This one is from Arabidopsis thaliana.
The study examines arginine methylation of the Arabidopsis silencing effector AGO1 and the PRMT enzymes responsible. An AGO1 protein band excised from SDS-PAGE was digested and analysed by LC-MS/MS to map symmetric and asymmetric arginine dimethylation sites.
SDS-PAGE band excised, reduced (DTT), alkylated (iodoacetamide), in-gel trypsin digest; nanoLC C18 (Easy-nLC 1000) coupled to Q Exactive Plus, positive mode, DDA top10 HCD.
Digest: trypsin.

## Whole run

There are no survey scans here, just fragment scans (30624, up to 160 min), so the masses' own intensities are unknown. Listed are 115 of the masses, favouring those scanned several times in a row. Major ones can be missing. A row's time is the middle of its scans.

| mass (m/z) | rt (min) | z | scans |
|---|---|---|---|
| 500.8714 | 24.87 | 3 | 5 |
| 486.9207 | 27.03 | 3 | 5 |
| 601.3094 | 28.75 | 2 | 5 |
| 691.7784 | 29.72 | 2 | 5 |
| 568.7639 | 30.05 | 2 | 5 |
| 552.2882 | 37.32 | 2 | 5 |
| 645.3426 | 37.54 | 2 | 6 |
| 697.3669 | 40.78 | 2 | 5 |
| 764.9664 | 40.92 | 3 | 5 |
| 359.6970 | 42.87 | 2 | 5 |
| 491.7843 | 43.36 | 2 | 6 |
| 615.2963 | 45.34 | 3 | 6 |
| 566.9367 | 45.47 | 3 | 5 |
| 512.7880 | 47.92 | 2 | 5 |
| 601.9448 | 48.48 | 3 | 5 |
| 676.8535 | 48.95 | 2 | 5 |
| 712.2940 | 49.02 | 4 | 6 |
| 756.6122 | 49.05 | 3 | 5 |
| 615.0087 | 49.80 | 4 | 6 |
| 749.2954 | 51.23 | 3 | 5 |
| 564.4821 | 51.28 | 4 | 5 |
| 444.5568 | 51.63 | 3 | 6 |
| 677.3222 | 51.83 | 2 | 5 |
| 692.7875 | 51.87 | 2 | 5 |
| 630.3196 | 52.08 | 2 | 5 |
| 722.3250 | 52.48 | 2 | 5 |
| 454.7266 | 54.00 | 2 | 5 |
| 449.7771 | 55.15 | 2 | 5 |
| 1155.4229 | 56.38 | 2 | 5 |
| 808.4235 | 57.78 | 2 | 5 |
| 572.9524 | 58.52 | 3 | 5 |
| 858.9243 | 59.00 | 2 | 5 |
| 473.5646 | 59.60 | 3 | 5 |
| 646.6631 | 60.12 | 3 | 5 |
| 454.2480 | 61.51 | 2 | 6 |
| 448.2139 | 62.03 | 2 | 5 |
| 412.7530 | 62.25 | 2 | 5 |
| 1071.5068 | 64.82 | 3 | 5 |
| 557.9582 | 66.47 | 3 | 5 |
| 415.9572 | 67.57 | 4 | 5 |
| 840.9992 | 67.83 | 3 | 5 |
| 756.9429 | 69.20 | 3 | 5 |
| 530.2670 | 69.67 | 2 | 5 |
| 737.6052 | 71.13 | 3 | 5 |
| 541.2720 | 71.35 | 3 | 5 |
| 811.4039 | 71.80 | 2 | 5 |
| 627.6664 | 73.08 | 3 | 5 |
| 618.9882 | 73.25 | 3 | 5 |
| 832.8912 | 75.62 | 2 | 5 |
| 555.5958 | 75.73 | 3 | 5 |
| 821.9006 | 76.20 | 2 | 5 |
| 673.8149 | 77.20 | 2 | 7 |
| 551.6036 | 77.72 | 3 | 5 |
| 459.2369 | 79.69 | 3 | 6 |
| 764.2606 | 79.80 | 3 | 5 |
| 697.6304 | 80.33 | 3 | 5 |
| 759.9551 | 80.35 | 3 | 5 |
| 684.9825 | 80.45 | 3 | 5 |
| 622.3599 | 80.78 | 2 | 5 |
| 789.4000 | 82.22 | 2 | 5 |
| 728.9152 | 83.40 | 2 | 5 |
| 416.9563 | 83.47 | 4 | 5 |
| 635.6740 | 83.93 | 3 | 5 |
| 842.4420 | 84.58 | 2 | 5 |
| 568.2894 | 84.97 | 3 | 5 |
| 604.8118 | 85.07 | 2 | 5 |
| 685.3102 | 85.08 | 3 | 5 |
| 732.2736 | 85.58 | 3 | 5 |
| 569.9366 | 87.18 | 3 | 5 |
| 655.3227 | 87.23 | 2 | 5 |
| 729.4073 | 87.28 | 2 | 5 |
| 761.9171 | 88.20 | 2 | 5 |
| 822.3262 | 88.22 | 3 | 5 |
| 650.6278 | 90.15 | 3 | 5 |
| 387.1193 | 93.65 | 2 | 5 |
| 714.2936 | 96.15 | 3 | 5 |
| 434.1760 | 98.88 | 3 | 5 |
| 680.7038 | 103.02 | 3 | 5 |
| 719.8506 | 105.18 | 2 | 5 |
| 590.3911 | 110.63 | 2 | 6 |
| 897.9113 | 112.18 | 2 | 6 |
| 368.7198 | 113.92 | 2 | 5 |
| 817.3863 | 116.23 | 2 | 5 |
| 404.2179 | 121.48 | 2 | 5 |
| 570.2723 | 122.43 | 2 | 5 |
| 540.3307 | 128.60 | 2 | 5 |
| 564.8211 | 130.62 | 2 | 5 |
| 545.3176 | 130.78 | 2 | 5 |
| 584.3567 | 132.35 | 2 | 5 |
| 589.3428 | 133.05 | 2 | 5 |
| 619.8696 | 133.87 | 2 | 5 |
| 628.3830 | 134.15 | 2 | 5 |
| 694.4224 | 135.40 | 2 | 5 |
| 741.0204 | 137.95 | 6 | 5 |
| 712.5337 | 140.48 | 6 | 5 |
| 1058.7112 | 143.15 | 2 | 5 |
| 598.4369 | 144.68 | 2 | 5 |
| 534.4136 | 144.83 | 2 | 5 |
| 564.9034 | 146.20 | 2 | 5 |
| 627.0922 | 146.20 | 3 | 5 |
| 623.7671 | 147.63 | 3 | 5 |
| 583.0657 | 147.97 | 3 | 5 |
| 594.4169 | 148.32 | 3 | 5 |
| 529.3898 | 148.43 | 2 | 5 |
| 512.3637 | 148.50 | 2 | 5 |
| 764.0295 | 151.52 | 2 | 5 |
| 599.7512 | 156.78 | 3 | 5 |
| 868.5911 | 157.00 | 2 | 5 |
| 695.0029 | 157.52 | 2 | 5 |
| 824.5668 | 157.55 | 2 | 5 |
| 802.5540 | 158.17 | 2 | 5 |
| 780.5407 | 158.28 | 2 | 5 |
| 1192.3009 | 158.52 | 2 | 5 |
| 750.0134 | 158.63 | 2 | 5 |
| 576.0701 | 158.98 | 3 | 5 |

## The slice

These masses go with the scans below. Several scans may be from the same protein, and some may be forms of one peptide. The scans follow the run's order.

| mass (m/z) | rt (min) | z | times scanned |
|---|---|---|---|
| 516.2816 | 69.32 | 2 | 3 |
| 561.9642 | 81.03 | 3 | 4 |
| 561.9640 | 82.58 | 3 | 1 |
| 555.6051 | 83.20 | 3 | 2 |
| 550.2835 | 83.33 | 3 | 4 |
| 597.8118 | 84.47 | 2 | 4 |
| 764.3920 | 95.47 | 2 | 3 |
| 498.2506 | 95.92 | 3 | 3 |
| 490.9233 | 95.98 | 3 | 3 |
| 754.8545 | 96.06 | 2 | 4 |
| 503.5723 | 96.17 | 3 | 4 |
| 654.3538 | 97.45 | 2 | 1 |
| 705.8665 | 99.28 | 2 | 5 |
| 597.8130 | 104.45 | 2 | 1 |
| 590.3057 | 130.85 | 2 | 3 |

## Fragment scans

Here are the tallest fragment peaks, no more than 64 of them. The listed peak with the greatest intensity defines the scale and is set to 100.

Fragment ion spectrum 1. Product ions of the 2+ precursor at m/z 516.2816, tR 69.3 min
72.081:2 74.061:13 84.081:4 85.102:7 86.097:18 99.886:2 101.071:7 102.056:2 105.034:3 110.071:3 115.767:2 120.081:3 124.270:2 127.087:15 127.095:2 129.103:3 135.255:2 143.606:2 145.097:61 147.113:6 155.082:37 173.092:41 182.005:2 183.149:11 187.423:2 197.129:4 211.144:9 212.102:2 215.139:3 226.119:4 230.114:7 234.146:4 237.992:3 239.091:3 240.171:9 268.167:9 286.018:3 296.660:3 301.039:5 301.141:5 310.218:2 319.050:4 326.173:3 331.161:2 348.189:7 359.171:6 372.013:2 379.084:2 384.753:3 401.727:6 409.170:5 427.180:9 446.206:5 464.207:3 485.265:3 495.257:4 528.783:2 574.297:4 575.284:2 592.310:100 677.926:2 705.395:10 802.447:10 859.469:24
Fragment matches: 74.061 (a1), 84.081 (immonium K-NH3), 86.097 (immonium L/I), 120.081 (immonium F), 129.103 (y1-H2O), 145.097 (a2), 147.113 (y1), 155.082 (b2-H2O), 173.092 (b2), 183.149 (int. PL-CO), 211.144 (int. PL), 212.102 (b3-H2O), 226.119 (int. AGP), 230.114 (b3), 234.146 (y2), 268.167 (int. GPL), 296.660 (y5²⁺), 331.161 (y3-NH3), 348.189 (y3), 359.171 (int. PFN), 401.727 (y7²⁺), 446.206 (int. PFNS), 495.257 (y4), 574.297 (y5-H2O), 575.284 (y5-NH3), 592.310 (y5), 705.395 (y6), 802.447 (y7), 859.469 (y8)
Hits: {"TAGPLPFNSK": 0.99}

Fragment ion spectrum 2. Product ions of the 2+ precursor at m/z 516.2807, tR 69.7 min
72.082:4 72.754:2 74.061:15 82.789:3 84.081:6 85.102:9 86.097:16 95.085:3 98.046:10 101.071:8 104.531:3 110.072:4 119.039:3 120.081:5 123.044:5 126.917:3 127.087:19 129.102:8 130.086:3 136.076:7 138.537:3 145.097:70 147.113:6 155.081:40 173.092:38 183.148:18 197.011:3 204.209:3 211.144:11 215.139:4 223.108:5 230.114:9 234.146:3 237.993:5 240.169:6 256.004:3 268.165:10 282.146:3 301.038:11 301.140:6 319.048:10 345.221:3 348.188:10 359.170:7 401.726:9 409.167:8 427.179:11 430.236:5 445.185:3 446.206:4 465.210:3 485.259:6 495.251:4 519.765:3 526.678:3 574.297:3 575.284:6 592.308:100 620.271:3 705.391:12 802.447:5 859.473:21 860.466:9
The same precursor as scan 1 and at about the same time. Recurring here: that scan's y2, y3, y4, y5, y6, y7, y7²⁺ and y8.
Fragment matches: 74.061 (a1), 84.081 (immonium K-NH3), 86.097 (immonium L/I), 120.081 (immonium F), 129.102 (y1-H2O), 130.086 (y1-NH3), 145.097 (a2), 147.113 (y1), 155.081 (b2-H2O), 173.092 (b2), 183.148 (int. PL-CO), 211.144 (int. PL), 230.114 (b3), 234.146 (y2), 268.165 (int. GPL), 348.188 (y3), 359.170 (int. PFN), 401.726 (y7²⁺), 430.236 (y8²⁺), 446.206 (int. PFNS), 495.251 (y4), 574.297 (y5-H2O), 575.284 (y5-NH3), 592.308 (y5), 705.391 (y6), 802.447 (y7), 859.473 (y8)
Hits: {"TAGPLPFNSK": 0.99}

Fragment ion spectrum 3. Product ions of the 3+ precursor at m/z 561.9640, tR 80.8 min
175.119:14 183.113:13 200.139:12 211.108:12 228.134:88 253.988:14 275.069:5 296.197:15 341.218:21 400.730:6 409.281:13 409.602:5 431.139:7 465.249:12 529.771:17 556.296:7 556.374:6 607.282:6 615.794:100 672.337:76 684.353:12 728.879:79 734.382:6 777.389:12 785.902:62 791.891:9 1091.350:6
Fragment matches: 175.119 (y1), 200.139 (a2), 211.108 (b2-NH3), 228.134 (b2), 341.218 (b3), 400.730 (y8²⁺), 431.139 (int. D[Carbamidomethyl]EE), 465.249 (y9²⁺), 529.771 (y10²⁺), 607.282 (y11-NH3²⁺), 615.794 (y11²⁺), 672.337 (y12²⁺), 684.353 (y7-NH3), 728.879 (y13²⁺), 777.389 (y14-NH3²⁺), 785.902 (y14²⁺)
Hits: {"INLLD[Carbamidomethyl]EEVGAGGQRR": 0.75, "none of these": 0.25}

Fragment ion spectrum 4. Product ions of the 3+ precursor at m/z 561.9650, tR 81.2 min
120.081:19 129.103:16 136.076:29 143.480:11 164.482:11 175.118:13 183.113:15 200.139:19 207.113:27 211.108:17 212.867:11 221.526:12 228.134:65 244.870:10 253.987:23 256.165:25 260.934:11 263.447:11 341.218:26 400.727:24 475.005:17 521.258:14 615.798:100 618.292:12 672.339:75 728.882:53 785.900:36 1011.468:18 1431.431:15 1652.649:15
Fragment matches: 175.118 (y1), 200.139 (a2), 211.108 (b2-NH3), 228.134 (b2), 341.218 (b3), 400.727 (y8²⁺), 521.258 (y10-NH3²⁺), 615.798 (y11²⁺), 672.339 (y12²⁺), 728.882 (y13²⁺), 785.900 (y14²⁺)
Hits: {"INLLD[Carbamidomethyl]EEVGAGGQRR": 0.20, "INLLDE[Carbamidomethyl]EVGAGGQRR": 0.10, "INLLDEE[Carbamidomethyl]VGAGGQRR": 0.10, "none of these": 0.60}

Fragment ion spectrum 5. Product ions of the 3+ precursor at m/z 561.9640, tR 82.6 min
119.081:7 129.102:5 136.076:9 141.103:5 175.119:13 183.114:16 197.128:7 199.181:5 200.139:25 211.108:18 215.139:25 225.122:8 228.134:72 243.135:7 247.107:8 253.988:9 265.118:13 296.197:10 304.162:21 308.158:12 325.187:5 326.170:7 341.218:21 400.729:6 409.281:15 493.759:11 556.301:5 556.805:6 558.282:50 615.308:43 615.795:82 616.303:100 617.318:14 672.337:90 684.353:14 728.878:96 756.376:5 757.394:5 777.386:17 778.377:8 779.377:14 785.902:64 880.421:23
Fragment matches: 175.119 (y1), 200.139 (a2), 211.108 (b2-NH3), 228.134 (b2), 341.218 (b3), 400.729 (y8²⁺), 493.759 (y9²⁺), 558.282 (y10²⁺), 615.795 (y11²⁺), 672.337 (y12²⁺), 684.353 (y7-NH3), 728.878 (y13²⁺), 777.386 (y14-NH3²⁺), 785.902 (y14²⁺)
Hits: {"INLLDEE[Carbamidomethyl]VGAGGQRR": 0.65, "INLLDE[Carbamidomethyl]EVGAGGQRR": 0.05, "none of these": 0.30}

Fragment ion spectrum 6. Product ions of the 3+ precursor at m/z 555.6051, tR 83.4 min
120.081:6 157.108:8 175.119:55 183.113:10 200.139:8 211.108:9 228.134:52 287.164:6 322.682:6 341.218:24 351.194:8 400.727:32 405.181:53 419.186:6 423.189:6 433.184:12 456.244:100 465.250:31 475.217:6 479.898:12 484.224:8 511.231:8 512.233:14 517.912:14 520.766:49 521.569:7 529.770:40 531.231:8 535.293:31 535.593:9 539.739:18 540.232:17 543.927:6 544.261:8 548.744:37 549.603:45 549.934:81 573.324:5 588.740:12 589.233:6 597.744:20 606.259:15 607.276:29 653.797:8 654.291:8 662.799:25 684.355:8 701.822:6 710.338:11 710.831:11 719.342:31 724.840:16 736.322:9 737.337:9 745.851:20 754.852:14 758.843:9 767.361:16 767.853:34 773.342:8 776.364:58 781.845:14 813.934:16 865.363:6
Fragment matches: 157.108 (y1-H2O), 175.119 (y1), 200.139 (a2), 211.108 (b2-NH3), 228.134 (b2), 287.164 (y5²⁺), 322.682 (y6²⁺), 341.218 (b3), 351.194 (y7²⁺), 400.727 (y8²⁺), 456.244 (y9-H2O²⁺), 465.250 (y9²⁺), 479.898 (y13³⁺), 517.912 (y14³⁺), 520.766 (y10-H2O²⁺), 529.770 (y10²⁺), 549.603 (parent-H2O³⁺), 549.934 (parent-NH3³⁺), 573.324 (y5), 597.744 (y11-NH3²⁺), 606.259 (y11²⁺), 607.276 (b5), 653.797 (y12-H2O²⁺), 654.291 (y12-NH3²⁺), 662.799 (y12²⁺), 684.355 (y7-NH3), 710.338 (y13-H2O²⁺), 710.831 (y13-NH3²⁺), 719.342 (y13²⁺), 736.322 (b6), 737.337 (b14-NH3²⁺), 745.851 (b14²⁺), 767.361 (y14-H2O²⁺), 767.853 (y14-NH3²⁺), 776.364 (y14²⁺), 865.363 (b7)
Hits: {"INLLDEEVGAGGQRR + a calcium ion in place of two protons (+37.947 Da) (site open)": 0.90}

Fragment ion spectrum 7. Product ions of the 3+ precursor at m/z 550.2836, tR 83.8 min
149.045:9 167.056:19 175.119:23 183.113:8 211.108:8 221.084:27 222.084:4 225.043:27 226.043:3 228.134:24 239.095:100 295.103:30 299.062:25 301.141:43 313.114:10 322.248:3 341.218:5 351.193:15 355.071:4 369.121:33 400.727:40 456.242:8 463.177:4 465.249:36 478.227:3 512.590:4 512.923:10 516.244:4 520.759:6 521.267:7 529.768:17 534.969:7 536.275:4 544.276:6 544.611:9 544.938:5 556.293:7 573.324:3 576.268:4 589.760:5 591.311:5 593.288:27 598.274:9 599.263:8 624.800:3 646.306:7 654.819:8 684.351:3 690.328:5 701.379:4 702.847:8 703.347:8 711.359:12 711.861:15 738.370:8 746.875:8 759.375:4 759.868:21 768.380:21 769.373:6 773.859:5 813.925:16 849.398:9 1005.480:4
Against scan 6, the neutral mass is about 15.96 Da lighter. Shared peaks include that scan's b2, b3, y1, y5, y7²⁺, y8²⁺, y9²⁺ and y10²⁺. Moved by the same mass, divided by the ion's charge: scan 6's b5 to 591.311, b7 to 849.398, y11²⁺ to 598.274, y12²⁺ to 654.819, y13²⁺ to 711.359.
Fragment matches: 175.119 (y1), 211.108 (b2-NH3), 228.134 (b2), 341.218 (b3), 351.193 (y7²⁺), 400.727 (y8²⁺), 456.242 (y9-H2O²⁺), 465.249 (y9²⁺), 478.227 (int. NLLD[Cation:Na]), 512.590 (y14³⁺), 529.768 (y10²⁺), 544.276 (parent-H2O³⁺), 544.611 (parent-NH3³⁺), 556.293 (y5-NH3), 573.324 (y5), 589.760 (y11-NH3²⁺), 591.311 (b5), 598.274 (y11²⁺), 646.306 (y12-NH3²⁺), 654.819 (y12²⁺), 684.351 (y7-NH3), 701.379 (y7), 702.847 (y13-NH3²⁺), 703.347 (y13-NH3²⁺ iso1), 711.359 (y13²⁺), 711.861 (y13²⁺ iso1), 759.375 (y14-H2O²⁺), 759.868 (y14-NH3²⁺), 768.380 (y14²⁺), 849.398 (b7), 1005.480 (b9)
Hits: {"INLLDEEVGAGGQRR plus a sodium ion in place of a proton (+21.982 Da), site not determined": 0.90}

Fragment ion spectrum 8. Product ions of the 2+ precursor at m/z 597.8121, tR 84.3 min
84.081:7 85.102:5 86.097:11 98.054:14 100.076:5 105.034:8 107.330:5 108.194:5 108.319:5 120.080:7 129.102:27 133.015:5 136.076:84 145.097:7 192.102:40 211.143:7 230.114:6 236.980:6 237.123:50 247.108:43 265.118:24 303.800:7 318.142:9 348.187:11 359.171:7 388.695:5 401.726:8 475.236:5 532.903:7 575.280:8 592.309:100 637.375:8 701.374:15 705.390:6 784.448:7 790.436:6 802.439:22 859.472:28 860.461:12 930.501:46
Relative to scan 1, this peptide measures about 163.06 Da heavier. The peaks in common include scan 1's y3, y5, y6, y7, y7²⁺ and y8.
Fragment matches: 84.081 (immonium K-NH3), 86.097 (immonium L/I), 120.080 (immonium F), 129.102 (y1-H2O), 136.076 (immonium Y), 211.143 (int. PL), 230.114 (int. TAG), 237.123 (a2), 247.108 (b2-H2O), 265.118 (b2), 318.142 (b3-H2O), 348.187 (y3), 359.171 (int. PFN), 401.726 (y7²⁺), 575.280 (y5-NH3), 592.309 (y5), 705.390 (y6), 802.439 (y7), 859.472 (y8), 930.501 (y9)
Hits: {"YTAGPLPFNSK": 0.99}

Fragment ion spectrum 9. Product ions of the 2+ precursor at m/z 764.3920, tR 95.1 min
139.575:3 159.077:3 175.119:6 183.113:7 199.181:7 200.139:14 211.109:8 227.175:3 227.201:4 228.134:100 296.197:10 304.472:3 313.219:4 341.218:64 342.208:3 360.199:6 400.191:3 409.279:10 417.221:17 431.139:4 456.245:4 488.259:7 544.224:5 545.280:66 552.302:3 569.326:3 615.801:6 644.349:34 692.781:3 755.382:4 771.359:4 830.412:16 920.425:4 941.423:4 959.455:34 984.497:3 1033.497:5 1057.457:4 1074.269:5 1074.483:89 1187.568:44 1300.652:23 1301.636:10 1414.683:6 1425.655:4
Relative to scan 7, the neutral mass is about 121.06 Da lighter. Shared peaks include scan 7's b2, b3 and y1.
Fragment matches: 175.119 (y1), 199.181 (int. LL-CO), 200.139 (a2), 211.109 (b2-NH3), 227.175 (int. LL), 228.134 (b2), 341.218 (b3), 360.199 (y3), 400.191 (y4-NH3), 417.221 (y4), 431.139 (int. DEE[Carbamidomethyl]), 456.245 (int. NLLD), 488.259 (y5), 544.224 (int. LDEE[Carbamidomethyl]), 545.280 (y6), 552.302 (b5-NH3), 569.326 (b5), 644.349 (y7), 755.382 (parent-H2O²⁺), 830.412 (y8), 959.455 (y9), 1057.457 (y10-NH3), 1074.483 (y10), 1187.568 (y11), 1300.652 (y12), 1414.683 (y13)
Hits: {"INLLDEE[Carbamidomethyl]VGAGGQR": 0.75, "none of these": 0.25}

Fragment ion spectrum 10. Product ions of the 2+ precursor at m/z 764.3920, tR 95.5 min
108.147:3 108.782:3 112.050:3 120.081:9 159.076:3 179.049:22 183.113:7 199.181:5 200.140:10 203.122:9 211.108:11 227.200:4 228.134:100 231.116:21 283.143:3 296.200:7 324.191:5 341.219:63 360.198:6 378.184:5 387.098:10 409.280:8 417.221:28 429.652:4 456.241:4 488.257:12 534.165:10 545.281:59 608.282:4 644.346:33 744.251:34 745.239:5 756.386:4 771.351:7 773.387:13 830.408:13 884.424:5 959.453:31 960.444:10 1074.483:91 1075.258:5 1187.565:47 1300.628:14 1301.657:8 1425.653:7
Fragment matches: 200.140 (a2), 211.108 (b2-NH3), 228.134 (b2), 324.191 (b3-NH3), 341.219 (b3), 360.198 (y3), 417.221 (y4), 488.257 (y5), 545.281 (y6), 644.346 (y7), 773.387 (y8), 959.453 (y9), 1074.483 (y10), 1187.565 (y11)
Hits: {"INLLDE[Carbamidomethyl]EVGAGGQR": 0.40, "INLLDEE[Carbamidomethyl]VGAGGQR": 0.30, "none of these": 0.30}

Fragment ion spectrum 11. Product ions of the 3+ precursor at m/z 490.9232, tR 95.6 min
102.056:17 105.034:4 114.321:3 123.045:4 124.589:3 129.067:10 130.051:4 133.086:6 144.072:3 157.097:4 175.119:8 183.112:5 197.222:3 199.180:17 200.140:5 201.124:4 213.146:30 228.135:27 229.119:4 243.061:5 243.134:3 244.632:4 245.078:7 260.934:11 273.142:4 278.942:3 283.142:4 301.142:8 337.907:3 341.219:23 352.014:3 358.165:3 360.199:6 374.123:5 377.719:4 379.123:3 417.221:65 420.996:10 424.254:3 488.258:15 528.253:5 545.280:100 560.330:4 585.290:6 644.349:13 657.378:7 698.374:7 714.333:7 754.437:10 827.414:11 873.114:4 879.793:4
Compared with scan 7, the neutral mass is about 178.08 Da lighter. Shared peaks include scan 7's b2, b3 and y1. Shifted by that mass: that scan's b9 to 827.414 (b7 here).
Fragment matches: 102.056 (immonium E), 129.067 (int. GA), 157.097 (int. VG), 175.119 (y1), 200.140 (a2), 201.124 (int. LD-CO), 228.135 (b2), 229.119 (int. LD), 244.632 (y5²⁺), 245.078 (int. DE), 273.142 (y6²⁺), 341.219 (b3), 360.199 (y3), 374.123 (int. DEE), 417.221 (y4), 488.258 (y5), 528.253 (y6-NH3), 545.280 (y6), 644.349 (y7), 698.374 (b6), 827.414 (b7)
Hits: {"INLLDEEVGAGGQR": 0.99}

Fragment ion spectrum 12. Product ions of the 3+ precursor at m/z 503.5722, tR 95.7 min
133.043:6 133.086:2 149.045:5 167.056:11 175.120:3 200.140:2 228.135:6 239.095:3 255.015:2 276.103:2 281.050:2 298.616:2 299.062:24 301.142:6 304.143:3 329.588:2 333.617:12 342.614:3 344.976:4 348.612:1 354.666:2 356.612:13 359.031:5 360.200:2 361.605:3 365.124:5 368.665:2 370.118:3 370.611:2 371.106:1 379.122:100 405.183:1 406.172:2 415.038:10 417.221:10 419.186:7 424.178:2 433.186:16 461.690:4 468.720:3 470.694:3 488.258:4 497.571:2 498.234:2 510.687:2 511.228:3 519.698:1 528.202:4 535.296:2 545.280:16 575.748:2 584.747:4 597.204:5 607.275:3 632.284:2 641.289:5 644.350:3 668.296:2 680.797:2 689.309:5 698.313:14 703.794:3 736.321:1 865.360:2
Against scan 11, this peptide measures about 37.95 Da heavier. The peaks in common include scan 11's b2, y1, y3, y4, y5, y6 and y7. Moved by the same mass: scan 11's b6 to 736.321, b7 to 865.360.
Fragment matches: 175.120 (y1), 200.140 (a2), 228.135 (b2), 360.200 (y3), 417.221 (y4), 488.258 (y5), 497.571 (parent-H2O³⁺), 519.698 (y10-NH3²⁺), 528.202 (y10²⁺), 545.280 (y6), 575.748 (y11-H2O²⁺), 584.747 (y11²⁺), 607.275 (b5), 632.284 (y12-H2O²⁺), 641.289 (y12²⁺), 644.350 (y7), 689.309 (y13-H2O²⁺), 698.313 (y13²⁺), 736.321 (b6), 865.360 (b7)
Hits: {"INLLDEEVGAGGQR and a calcium ion in place of two protons (+37.947 Da), position not fixed by the fragments": 0.90}

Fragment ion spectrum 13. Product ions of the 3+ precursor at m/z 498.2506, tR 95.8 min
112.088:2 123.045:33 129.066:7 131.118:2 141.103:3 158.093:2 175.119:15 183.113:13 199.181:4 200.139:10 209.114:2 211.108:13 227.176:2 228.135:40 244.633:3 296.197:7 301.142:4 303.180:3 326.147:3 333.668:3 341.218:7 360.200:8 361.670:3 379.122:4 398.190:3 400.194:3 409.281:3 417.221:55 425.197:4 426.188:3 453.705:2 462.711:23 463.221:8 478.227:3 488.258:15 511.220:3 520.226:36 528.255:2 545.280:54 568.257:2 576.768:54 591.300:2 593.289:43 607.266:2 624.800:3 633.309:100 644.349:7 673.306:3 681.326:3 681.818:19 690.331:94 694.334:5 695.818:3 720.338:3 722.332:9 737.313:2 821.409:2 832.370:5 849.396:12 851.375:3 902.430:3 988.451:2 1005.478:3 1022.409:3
Relative to scan 11, this peptide measures about 21.98 Da heavier. Shared peaks include that scan's b3, y1, y3, y4, y5, y5²⁺, y6 and y7. Moved by the same mass: that scan's b7 to 849.396.
Fragment matches: 112.088 (immonium R-NH3), 129.066 (int. GA), 158.093 (y1-NH3), 175.119 (y1), 199.181 (int. LL-CO), 200.139 (a2), 209.114 (y4²⁺), 211.108 (b2-NH3), 227.176 (int. LL), 228.135 (b2), 244.633 (y5²⁺), 303.180 (y2), 341.218 (b3), 360.200 (y3), 400.194 (y4-NH3), 417.221 (y4), 478.227 (int. NLLD[Cation:Na]), 488.258 (y5), 511.220 (y10-H2O²⁺), 520.226 (y10²⁺), 528.255 (y6-NH3), 545.280 (y6), 568.257 (y11-NH3²⁺), 576.768 (y11²⁺), 624.800 (y12-NH3²⁺), 633.309 (y12²⁺), 644.349 (y7), 681.326 (y13-H2O²⁺), 681.818 (y13-NH3²⁺), 690.331 (y13²⁺), 832.370 (b7-NH3), 849.396 (b7), 902.430 (y9), 1022.409 (y10-NH3)
Hits: {"INLLDEEVGAGGQR with a sodium ion in place of a proton (+21.982 Da); the site is not settled": 0.90}

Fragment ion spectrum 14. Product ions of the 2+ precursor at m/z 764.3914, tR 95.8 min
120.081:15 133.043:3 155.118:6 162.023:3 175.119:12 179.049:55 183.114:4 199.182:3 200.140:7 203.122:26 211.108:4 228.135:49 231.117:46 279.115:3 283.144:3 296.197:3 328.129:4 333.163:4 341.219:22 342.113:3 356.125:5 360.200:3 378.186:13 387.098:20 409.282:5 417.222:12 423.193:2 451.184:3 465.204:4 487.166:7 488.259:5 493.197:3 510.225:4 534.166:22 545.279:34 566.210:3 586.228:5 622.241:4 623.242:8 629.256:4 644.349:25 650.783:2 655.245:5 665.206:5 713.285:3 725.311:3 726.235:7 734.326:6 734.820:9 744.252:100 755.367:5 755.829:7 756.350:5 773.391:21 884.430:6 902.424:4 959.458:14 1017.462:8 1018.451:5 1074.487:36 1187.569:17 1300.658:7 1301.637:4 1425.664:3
Compared with scan 11, the neutral mass is about 57.02 Da heavier. The peaks in common include that scan's b2, b3, y1, y3, y4, y5, y6 and y7. Shifted by that mass: that scan's b7 to 884.430.
Fragment matches: 175.119 (y1), 200.140 (a2), 211.108 (b2-NH3), 228.135 (b2), 341.219 (b3), 360.200 (y3), 417.222 (y4), 488.259 (y5), 545.279 (y6), 644.349 (y7), 773.391 (y8), 884.430 (b7), 959.458 (y9), 1074.487 (y10), 1187.569 (y11), 1300.658 (y12)
Hits: {"INLLDE[Carbamidomethyl]EVGAGGQR": 0.70, "INLLD[Carbamidomethyl]EEVGAGGQR": 0.05, "none of these": 0.25}

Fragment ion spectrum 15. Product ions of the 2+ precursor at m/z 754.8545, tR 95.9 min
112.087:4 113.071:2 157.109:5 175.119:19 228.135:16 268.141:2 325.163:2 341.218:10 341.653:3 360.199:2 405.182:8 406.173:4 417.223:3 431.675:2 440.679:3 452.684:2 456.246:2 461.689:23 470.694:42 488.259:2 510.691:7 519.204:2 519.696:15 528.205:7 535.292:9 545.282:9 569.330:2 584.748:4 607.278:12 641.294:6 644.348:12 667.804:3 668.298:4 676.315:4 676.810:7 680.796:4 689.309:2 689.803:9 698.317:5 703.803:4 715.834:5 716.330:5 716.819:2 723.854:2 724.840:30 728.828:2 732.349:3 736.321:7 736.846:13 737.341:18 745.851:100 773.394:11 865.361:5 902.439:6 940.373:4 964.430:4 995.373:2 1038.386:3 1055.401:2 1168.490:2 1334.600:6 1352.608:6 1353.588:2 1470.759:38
Same neutral mass as scan 12, in a different charge state and at about the same time. The peaks in common include that scan's y4, y5, y6, y7, y10²⁺, y11²⁺, y12²⁺ and y13²⁺.
Fragment matches: 112.087 (immonium R-NH3), 157.109 (y1-H2O), 175.119 (y1), 228.135 (b2), 341.218 (b3), 360.199 (y3), 417.223 (y4), 488.259 (y5), 519.204 (y10-H2O²⁺), 519.696 (y10-NH3²⁺), 528.205 (y10²⁺), 545.282 (y6), 584.748 (y11²⁺), 607.278 (b5), 641.294 (y12²⁺), 644.348 (y7), 689.309 (y13-H2O²⁺), 689.803 (y13-NH3²⁺), 698.317 (y13²⁺), 736.321 (b6), 745.851 (parent-H2O²⁺), 773.394 (y8), 865.361 (b7), 902.439 (y9), 964.430 (b8), 1038.386 (y10-NH3), 1055.401 (y10), 1168.490 (y11), 1334.600 (b13)
Hits: {"INLLDEEVGAGGQR and a calcium ion in place of two protons (+37.947 Da), position not fixed by the fragments": 0.90}

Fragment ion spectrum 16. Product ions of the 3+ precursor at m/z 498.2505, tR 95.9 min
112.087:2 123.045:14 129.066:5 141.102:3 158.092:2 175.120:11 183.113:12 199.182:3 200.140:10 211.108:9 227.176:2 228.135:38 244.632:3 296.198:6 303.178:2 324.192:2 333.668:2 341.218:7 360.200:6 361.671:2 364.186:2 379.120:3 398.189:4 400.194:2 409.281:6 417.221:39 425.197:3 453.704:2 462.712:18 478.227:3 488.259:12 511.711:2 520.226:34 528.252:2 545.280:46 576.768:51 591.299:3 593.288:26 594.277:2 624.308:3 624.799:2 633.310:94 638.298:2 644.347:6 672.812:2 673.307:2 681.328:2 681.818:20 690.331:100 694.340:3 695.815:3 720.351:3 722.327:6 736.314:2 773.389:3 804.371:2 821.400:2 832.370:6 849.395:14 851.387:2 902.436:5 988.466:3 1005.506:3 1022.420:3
The same precursor as scan 13 and at about the same time. A modification may sit on another residue here, which would move the fragments between the two sites. Recurring here: that scan's y5, y5²⁺, y6, y7, y10²⁺, y11²⁺, y12²⁺ and y13²⁺.
Fragment matches: 112.087 (immonium R-NH3), 129.066 (int. GA), 158.092 (y1-NH3), 175.120 (y1), 199.182 (int. LL-CO), 200.140 (a2), 211.108 (b2-NH3), 227.176 (int. LL), 228.135 (b2), 244.632 (y5²⁺), 303.178 (y2), 324.192 (b3-NH3), 341.218 (b3), 360.200 (y3), 400.194 (y4-NH3), 417.221 (y4), 453.704 (y9-H2O²⁺), 462.712 (y9²⁺), 488.259 (y5), 511.711 (y10-NH3²⁺), 520.226 (y10²⁺), 528.252 (y6-NH3), 545.280 (y6), 576.768 (y11²⁺), 624.308 (y12-H2O²⁺), 624.799 (y12-NH3²⁺), 633.310 (y12²⁺), 644.347 (y7), 681.328 (y13-H2O²⁺), 681.818 (y13-NH3²⁺), 690.331 (y13²⁺), 720.351 (b6), 773.389 (y8), 821.400 (a7), 832.370 (b7-NH3), 849.395 (b7), 988.466 (b9-NH3), 1022.420 (y10-NH3)
Hits: {"INLLDEEVGAGGQR with a sodium ion in place of a proton (+21.982 Da) (unlocalised)": 0.90}

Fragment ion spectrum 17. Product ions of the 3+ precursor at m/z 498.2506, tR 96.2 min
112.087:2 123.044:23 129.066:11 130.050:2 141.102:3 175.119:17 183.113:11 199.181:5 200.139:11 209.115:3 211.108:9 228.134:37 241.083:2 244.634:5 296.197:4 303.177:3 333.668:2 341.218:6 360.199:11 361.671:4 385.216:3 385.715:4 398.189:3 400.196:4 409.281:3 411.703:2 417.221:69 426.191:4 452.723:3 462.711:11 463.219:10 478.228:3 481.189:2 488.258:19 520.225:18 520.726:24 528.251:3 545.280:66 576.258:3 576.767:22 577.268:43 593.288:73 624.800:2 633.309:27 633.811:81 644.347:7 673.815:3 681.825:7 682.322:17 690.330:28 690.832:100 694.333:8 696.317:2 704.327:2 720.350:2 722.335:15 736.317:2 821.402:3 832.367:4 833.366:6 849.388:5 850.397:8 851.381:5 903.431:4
Same precursor as scan 13 and at about the same time. A modification may sit on another residue here, which would move the fragments between the two sites. Recurring here: scan 13's y5, y5²⁺, y6, y7, y10²⁺, y11²⁺, y12²⁺ and y13²⁺.
Fragment matches: 112.087 (immonium R-NH3), 129.066 (int. GA), 175.119 (y1), 200.139 (a2), 209.115 (y4²⁺), 211.108 (b2-NH3), 228.134 (b2), 244.634 (y5²⁺), 303.177 (y2), 341.218 (b3), 360.199 (y3), 400.196 (y4-NH3), 417.221 (y4), 462.711 (y9²⁺), 488.258 (y5), 520.225 (y10²⁺), 528.251 (y6-NH3), 545.280 (y6), 576.767 (y11²⁺), 624.800 (y12-NH3²⁺), 633.309 (y12²⁺), 644.347 (y7), 690.330 (y13²⁺), 720.350 (b6), 832.367 (b7-NH3)
Hits: {"INLLDEEVGAGGQR plus a sodium ion in place of a proton (+21.982 Da), site not determined": 0.90}

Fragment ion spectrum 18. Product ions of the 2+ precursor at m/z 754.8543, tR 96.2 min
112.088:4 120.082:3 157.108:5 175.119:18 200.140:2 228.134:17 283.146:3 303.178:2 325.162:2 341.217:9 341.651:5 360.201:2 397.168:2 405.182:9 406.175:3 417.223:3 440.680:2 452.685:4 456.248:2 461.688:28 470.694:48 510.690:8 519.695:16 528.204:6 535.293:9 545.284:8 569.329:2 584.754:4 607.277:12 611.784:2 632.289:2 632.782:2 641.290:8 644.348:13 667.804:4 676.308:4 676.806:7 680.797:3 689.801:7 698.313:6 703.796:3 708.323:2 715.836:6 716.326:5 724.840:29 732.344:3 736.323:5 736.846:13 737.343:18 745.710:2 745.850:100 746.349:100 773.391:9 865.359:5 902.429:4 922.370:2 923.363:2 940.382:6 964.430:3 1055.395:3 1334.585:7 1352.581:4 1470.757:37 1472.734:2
The same precursor as scan 15 and at about the same time. Shared peaks include that scan's y7, y8, y9, y10, y10²⁺, y11²⁺, y12²⁺ and y13²⁺.
Fragment matches: 112.088 (immonium R-NH3), 157.108 (y1-H2O), 175.119 (y1), 200.140 (a2), 228.134 (b2), 303.178 (y2), 341.217 (b3), 360.201 (y3), 417.223 (y4), 519.695 (y10-NH3²⁺), 528.204 (y10²⁺), 545.284 (y6), 584.754 (y11²⁺), 607.277 (b5), 632.289 (y12-H2O²⁺), 632.782 (y12-NH3²⁺), 641.290 (y12²⁺), 644.348 (y7), 689.801 (y13-NH3²⁺), 698.313 (y13²⁺), 708.323 (a6), 736.323 (b6), 745.850 (parent-H2O²⁺), 746.349 (parent-NH3²⁺), 773.391 (y8), 865.359 (b7), 902.429 (y9), 964.430 (b8), 1055.395 (y10), 1334.585 (b13)
Hits: {"INLLDEEVGAGGQR + a calcium ion in place of two protons (+37.947 Da) (site open)": 0.90}

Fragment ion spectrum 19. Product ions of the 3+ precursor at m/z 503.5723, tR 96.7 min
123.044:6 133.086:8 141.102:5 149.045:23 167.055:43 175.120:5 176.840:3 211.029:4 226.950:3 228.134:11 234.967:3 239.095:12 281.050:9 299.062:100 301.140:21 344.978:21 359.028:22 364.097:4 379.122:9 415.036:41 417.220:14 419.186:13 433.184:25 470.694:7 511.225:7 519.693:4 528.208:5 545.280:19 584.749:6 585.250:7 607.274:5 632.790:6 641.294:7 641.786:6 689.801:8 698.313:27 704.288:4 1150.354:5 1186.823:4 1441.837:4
Same precursor as scan 12. A modification may sit on another residue here, which would move the fragments between the two sites. Recurring here: that scan's b2, y1, y4, y6, y10²⁺, y11²⁺, y12²⁺ and y13²⁺.
Fragment matches: 175.120 (y1), 228.134 (b2), 417.220 (y4), 470.694 (y9²⁺), 519.693 (y10-NH3²⁺), 528.208 (y10²⁺), 545.280 (y6), 584.749 (y11²⁺), 585.250 (y11²⁺ iso1), 641.294 (y12²⁺), 689.801 (y13-NH3²⁺), 698.313 (y13²⁺)
Hits: {"INLLDEEVGAGGQR, carrying a calcium ion in place of two protons (+37.947 Da) at an undetermined site": 0.90}

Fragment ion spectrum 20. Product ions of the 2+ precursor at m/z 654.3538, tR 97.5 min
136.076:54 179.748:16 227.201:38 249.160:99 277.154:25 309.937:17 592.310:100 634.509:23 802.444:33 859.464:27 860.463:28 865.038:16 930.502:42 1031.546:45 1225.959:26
Compared with scan 8, this peptide measures about 113.08 Da heavier. Shared peaks include scan 8's y5, y7, y8 and y9.
Fragment matches: 136.076 (immonium Y), 249.160 (a2), 277.154 (b2), 592.310 (y5), 802.444 (y7), 859.464 (y8), 860.463 (y8 iso1), 930.502 (y9), 1031.546 (y10)
Hits: {"LYTAGPLPFNSK": 0.90}

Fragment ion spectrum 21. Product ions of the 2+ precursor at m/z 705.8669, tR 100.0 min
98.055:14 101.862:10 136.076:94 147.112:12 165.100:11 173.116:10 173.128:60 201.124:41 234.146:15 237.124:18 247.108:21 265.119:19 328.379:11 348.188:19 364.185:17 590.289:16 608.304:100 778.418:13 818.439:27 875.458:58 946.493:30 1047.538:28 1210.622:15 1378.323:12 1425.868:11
Relative to scan 1, this peptide measures about 379.17 Da heavier. Shared peaks include that scan's y1, y2 and y3.
Fragment matches: 136.076 (immonium Y), 147.112 (y1), 173.128 (a2), 201.124 (b2), 234.146 (y2), 237.124 (int. YT-CO), 247.108 (int. YT-H2O), 265.119 (int. YT), 348.188 (y3), 364.185 (b3), 590.289 (y5-H2O), 608.304 (y5), 818.439 (y7), 875.458 (y8), 946.493 (y9), 1047.538 (y10), 1210.622 (y11)
Hits: {"SLYTAGPLP[Oxidation]FNSK": 0.75, "none of these": 0.25}

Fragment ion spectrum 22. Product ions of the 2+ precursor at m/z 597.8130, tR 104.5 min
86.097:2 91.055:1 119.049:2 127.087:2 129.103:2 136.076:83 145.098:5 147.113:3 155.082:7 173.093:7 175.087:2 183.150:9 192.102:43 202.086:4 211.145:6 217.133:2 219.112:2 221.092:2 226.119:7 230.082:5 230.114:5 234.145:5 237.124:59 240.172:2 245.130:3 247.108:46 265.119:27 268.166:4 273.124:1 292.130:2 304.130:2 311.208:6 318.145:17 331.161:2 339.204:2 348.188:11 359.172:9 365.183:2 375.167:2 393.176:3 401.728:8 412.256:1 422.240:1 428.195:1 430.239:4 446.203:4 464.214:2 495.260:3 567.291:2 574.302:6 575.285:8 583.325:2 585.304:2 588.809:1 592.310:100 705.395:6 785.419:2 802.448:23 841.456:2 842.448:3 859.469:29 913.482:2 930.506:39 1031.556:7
Same precursor as scan 8, but 20 min later. Recurring here: scan 8's b2, y3, y5, y6, y7, y7²⁺, y8 and y9.
Fragment matches: 86.097 (immonium L/I), 127.087 (int. GP-CO), 129.103 (y1-H2O), 136.076 (immonium Y), 145.098 (int. TA-CO), 147.113 (y1), 155.082 (int. GP), 173.093 (int. TA), 183.150 (int. PL-CO), 211.145 (int. PL), 217.133 (int. PF-CO), 226.119 (int. AGP), 230.114 (int. TAG), 234.145 (y2), 237.124 (a2), 245.130 (int. PF), 247.108 (b2-H2O), 265.119 (b2), 268.166 (int. GPL), 318.145 (b3-H2O), 331.161 (y3-NH3), 339.204 (int. AGPL), 348.188 (y3), 359.172 (int. PFN), 365.183 (a4), 375.167 (b4-H2O), 393.176 (b4), 401.728 (y7²⁺), 430.239 (y8²⁺), 446.203 (int. PFNS), 495.260 (y4), 574.302 (y5-H2O), 575.285 (y5-NH3), 585.304 (b6-H2O), 588.809 (parent-H2O²⁺), 592.310 (y5), 705.395 (y6), 785.419 (y7-NH3), 802.448 (y7), 841.456 (y8-H2O), 842.448 (y8-NH3), 859.469 (y8), 913.482 (y9-NH3), 930.506 (y9), 1031.556 (y10)
Hits: {"YTAGPLPFNSK": 0.99}

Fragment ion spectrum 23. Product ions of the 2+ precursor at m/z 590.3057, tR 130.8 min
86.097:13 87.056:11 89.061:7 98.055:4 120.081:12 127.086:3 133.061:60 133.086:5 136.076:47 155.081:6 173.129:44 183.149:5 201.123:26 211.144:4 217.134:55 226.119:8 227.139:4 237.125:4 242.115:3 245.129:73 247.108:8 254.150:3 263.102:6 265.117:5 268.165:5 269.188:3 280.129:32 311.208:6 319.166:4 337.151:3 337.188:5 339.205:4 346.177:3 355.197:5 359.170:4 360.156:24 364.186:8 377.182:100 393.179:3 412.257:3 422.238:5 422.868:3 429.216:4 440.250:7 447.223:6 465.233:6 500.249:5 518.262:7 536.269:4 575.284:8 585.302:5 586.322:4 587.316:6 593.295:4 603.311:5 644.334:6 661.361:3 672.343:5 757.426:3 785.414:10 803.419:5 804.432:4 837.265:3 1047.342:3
Fragment matches: 86.097 (immonium L/I), 87.056 (immonium N), 120.081 (immonium F), 127.086 (int. GP-CO), 133.061 (y1), 136.076 (immonium Y), 155.081 (int. GP), 173.129 (a2), 183.149 (int. PL-CO), 201.123 (b2), 211.144 (int. PL), 217.134 (int. PF-CO), 226.119 (int. AGP), 237.125 (int. YT-CO), 245.129 (int. PF), 247.108 (int. YT-H2O), 263.102 (y2-NH3), 265.117 (int. YT), 268.165 (int. GPL), 280.129 (y2), 339.205 (int. AGPL), 346.177 (b3-H2O), 359.170 (y3-H2O), 360.156 (y3-NH3), 364.186 (b3), 377.182 (y3), 393.179 (int. YTAG), 447.223 (b4-H2O), 465.233 (b4), 518.262 (b5-H2O), 536.269 (b5), 575.284 (b6-H2O), 587.316 (y5), 593.295 (b6), 644.334 (y6), 672.343 (b7-H2O), 785.414 (b8-H2O), 803.419 (b8)
Hits: {"SLYTAGPLPFN": 0.99}

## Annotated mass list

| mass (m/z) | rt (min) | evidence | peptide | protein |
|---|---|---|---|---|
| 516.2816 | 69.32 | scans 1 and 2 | TAGPLPFNSK | AGO1 |
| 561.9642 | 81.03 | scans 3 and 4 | INLLD[Carbamidomethyl]EEVGAGGQRR (uncertain) | AGO1, if the peptide is right |
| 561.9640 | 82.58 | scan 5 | INLLDEE[Carbamidomethyl]VGAGGQRR (uncertain) | AGO1, if the peptide is right |
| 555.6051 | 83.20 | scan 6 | INLLDEEVGAGGQRR + a calcium ion in place of two protons (+37.947 Da) (site open) | AGO1 |
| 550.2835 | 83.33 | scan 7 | INLLDEEVGAGGQRR with a sodium ion in place of a proton (+21.982 Da) (unlocalised) | AGO1 |
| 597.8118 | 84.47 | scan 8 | YTAGPLPFNSK | AGO1 |
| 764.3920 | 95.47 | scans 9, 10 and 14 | INLLDEE[Carbamidomethyl]VGAGGQR (uncertain) | AGO1, if the peptide is right |
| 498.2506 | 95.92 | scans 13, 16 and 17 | INLLDEEVGAGGQR plus a sodium ion in place of a proton (+21.982 Da), site not determined | AGO1 |
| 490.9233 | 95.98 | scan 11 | INLLDEEVGAGGQR | AGO1 |
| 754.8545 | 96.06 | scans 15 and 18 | INLLDEEVGAGGQR and a calcium ion in place of two protons (+37.947 Da), position not fixed by the fragments | AGO1 |
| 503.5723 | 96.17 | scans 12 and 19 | INLLDEEVGAGGQR + a calcium ion in place of two protons (+37.947 Da) (site open) | AGO1 |
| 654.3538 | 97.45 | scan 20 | LYTAGPLPFNSK | AGO1 |
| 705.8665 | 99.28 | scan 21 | SLYTAGPLP[Oxidation]FNSK (uncertain) | AGO1, if the peptide is right |
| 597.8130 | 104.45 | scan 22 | YTAGPLPFNSK | AGO1 |
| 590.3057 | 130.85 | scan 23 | SLYTAGPLPFN | AGO1 |

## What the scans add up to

- Scans 1, 2, 6, 7, 8, 11, 12, 13, 15, 16, 17, 18, 19, 20, 22 and 23: 6 peptides of Protein argonaute 1 (AGO1, O04379). These scans cover residues 253-265 and 269-283 of its 1048 residues. Scans 3, 4, 5, 9, 10, 14 and 21 may belong here too.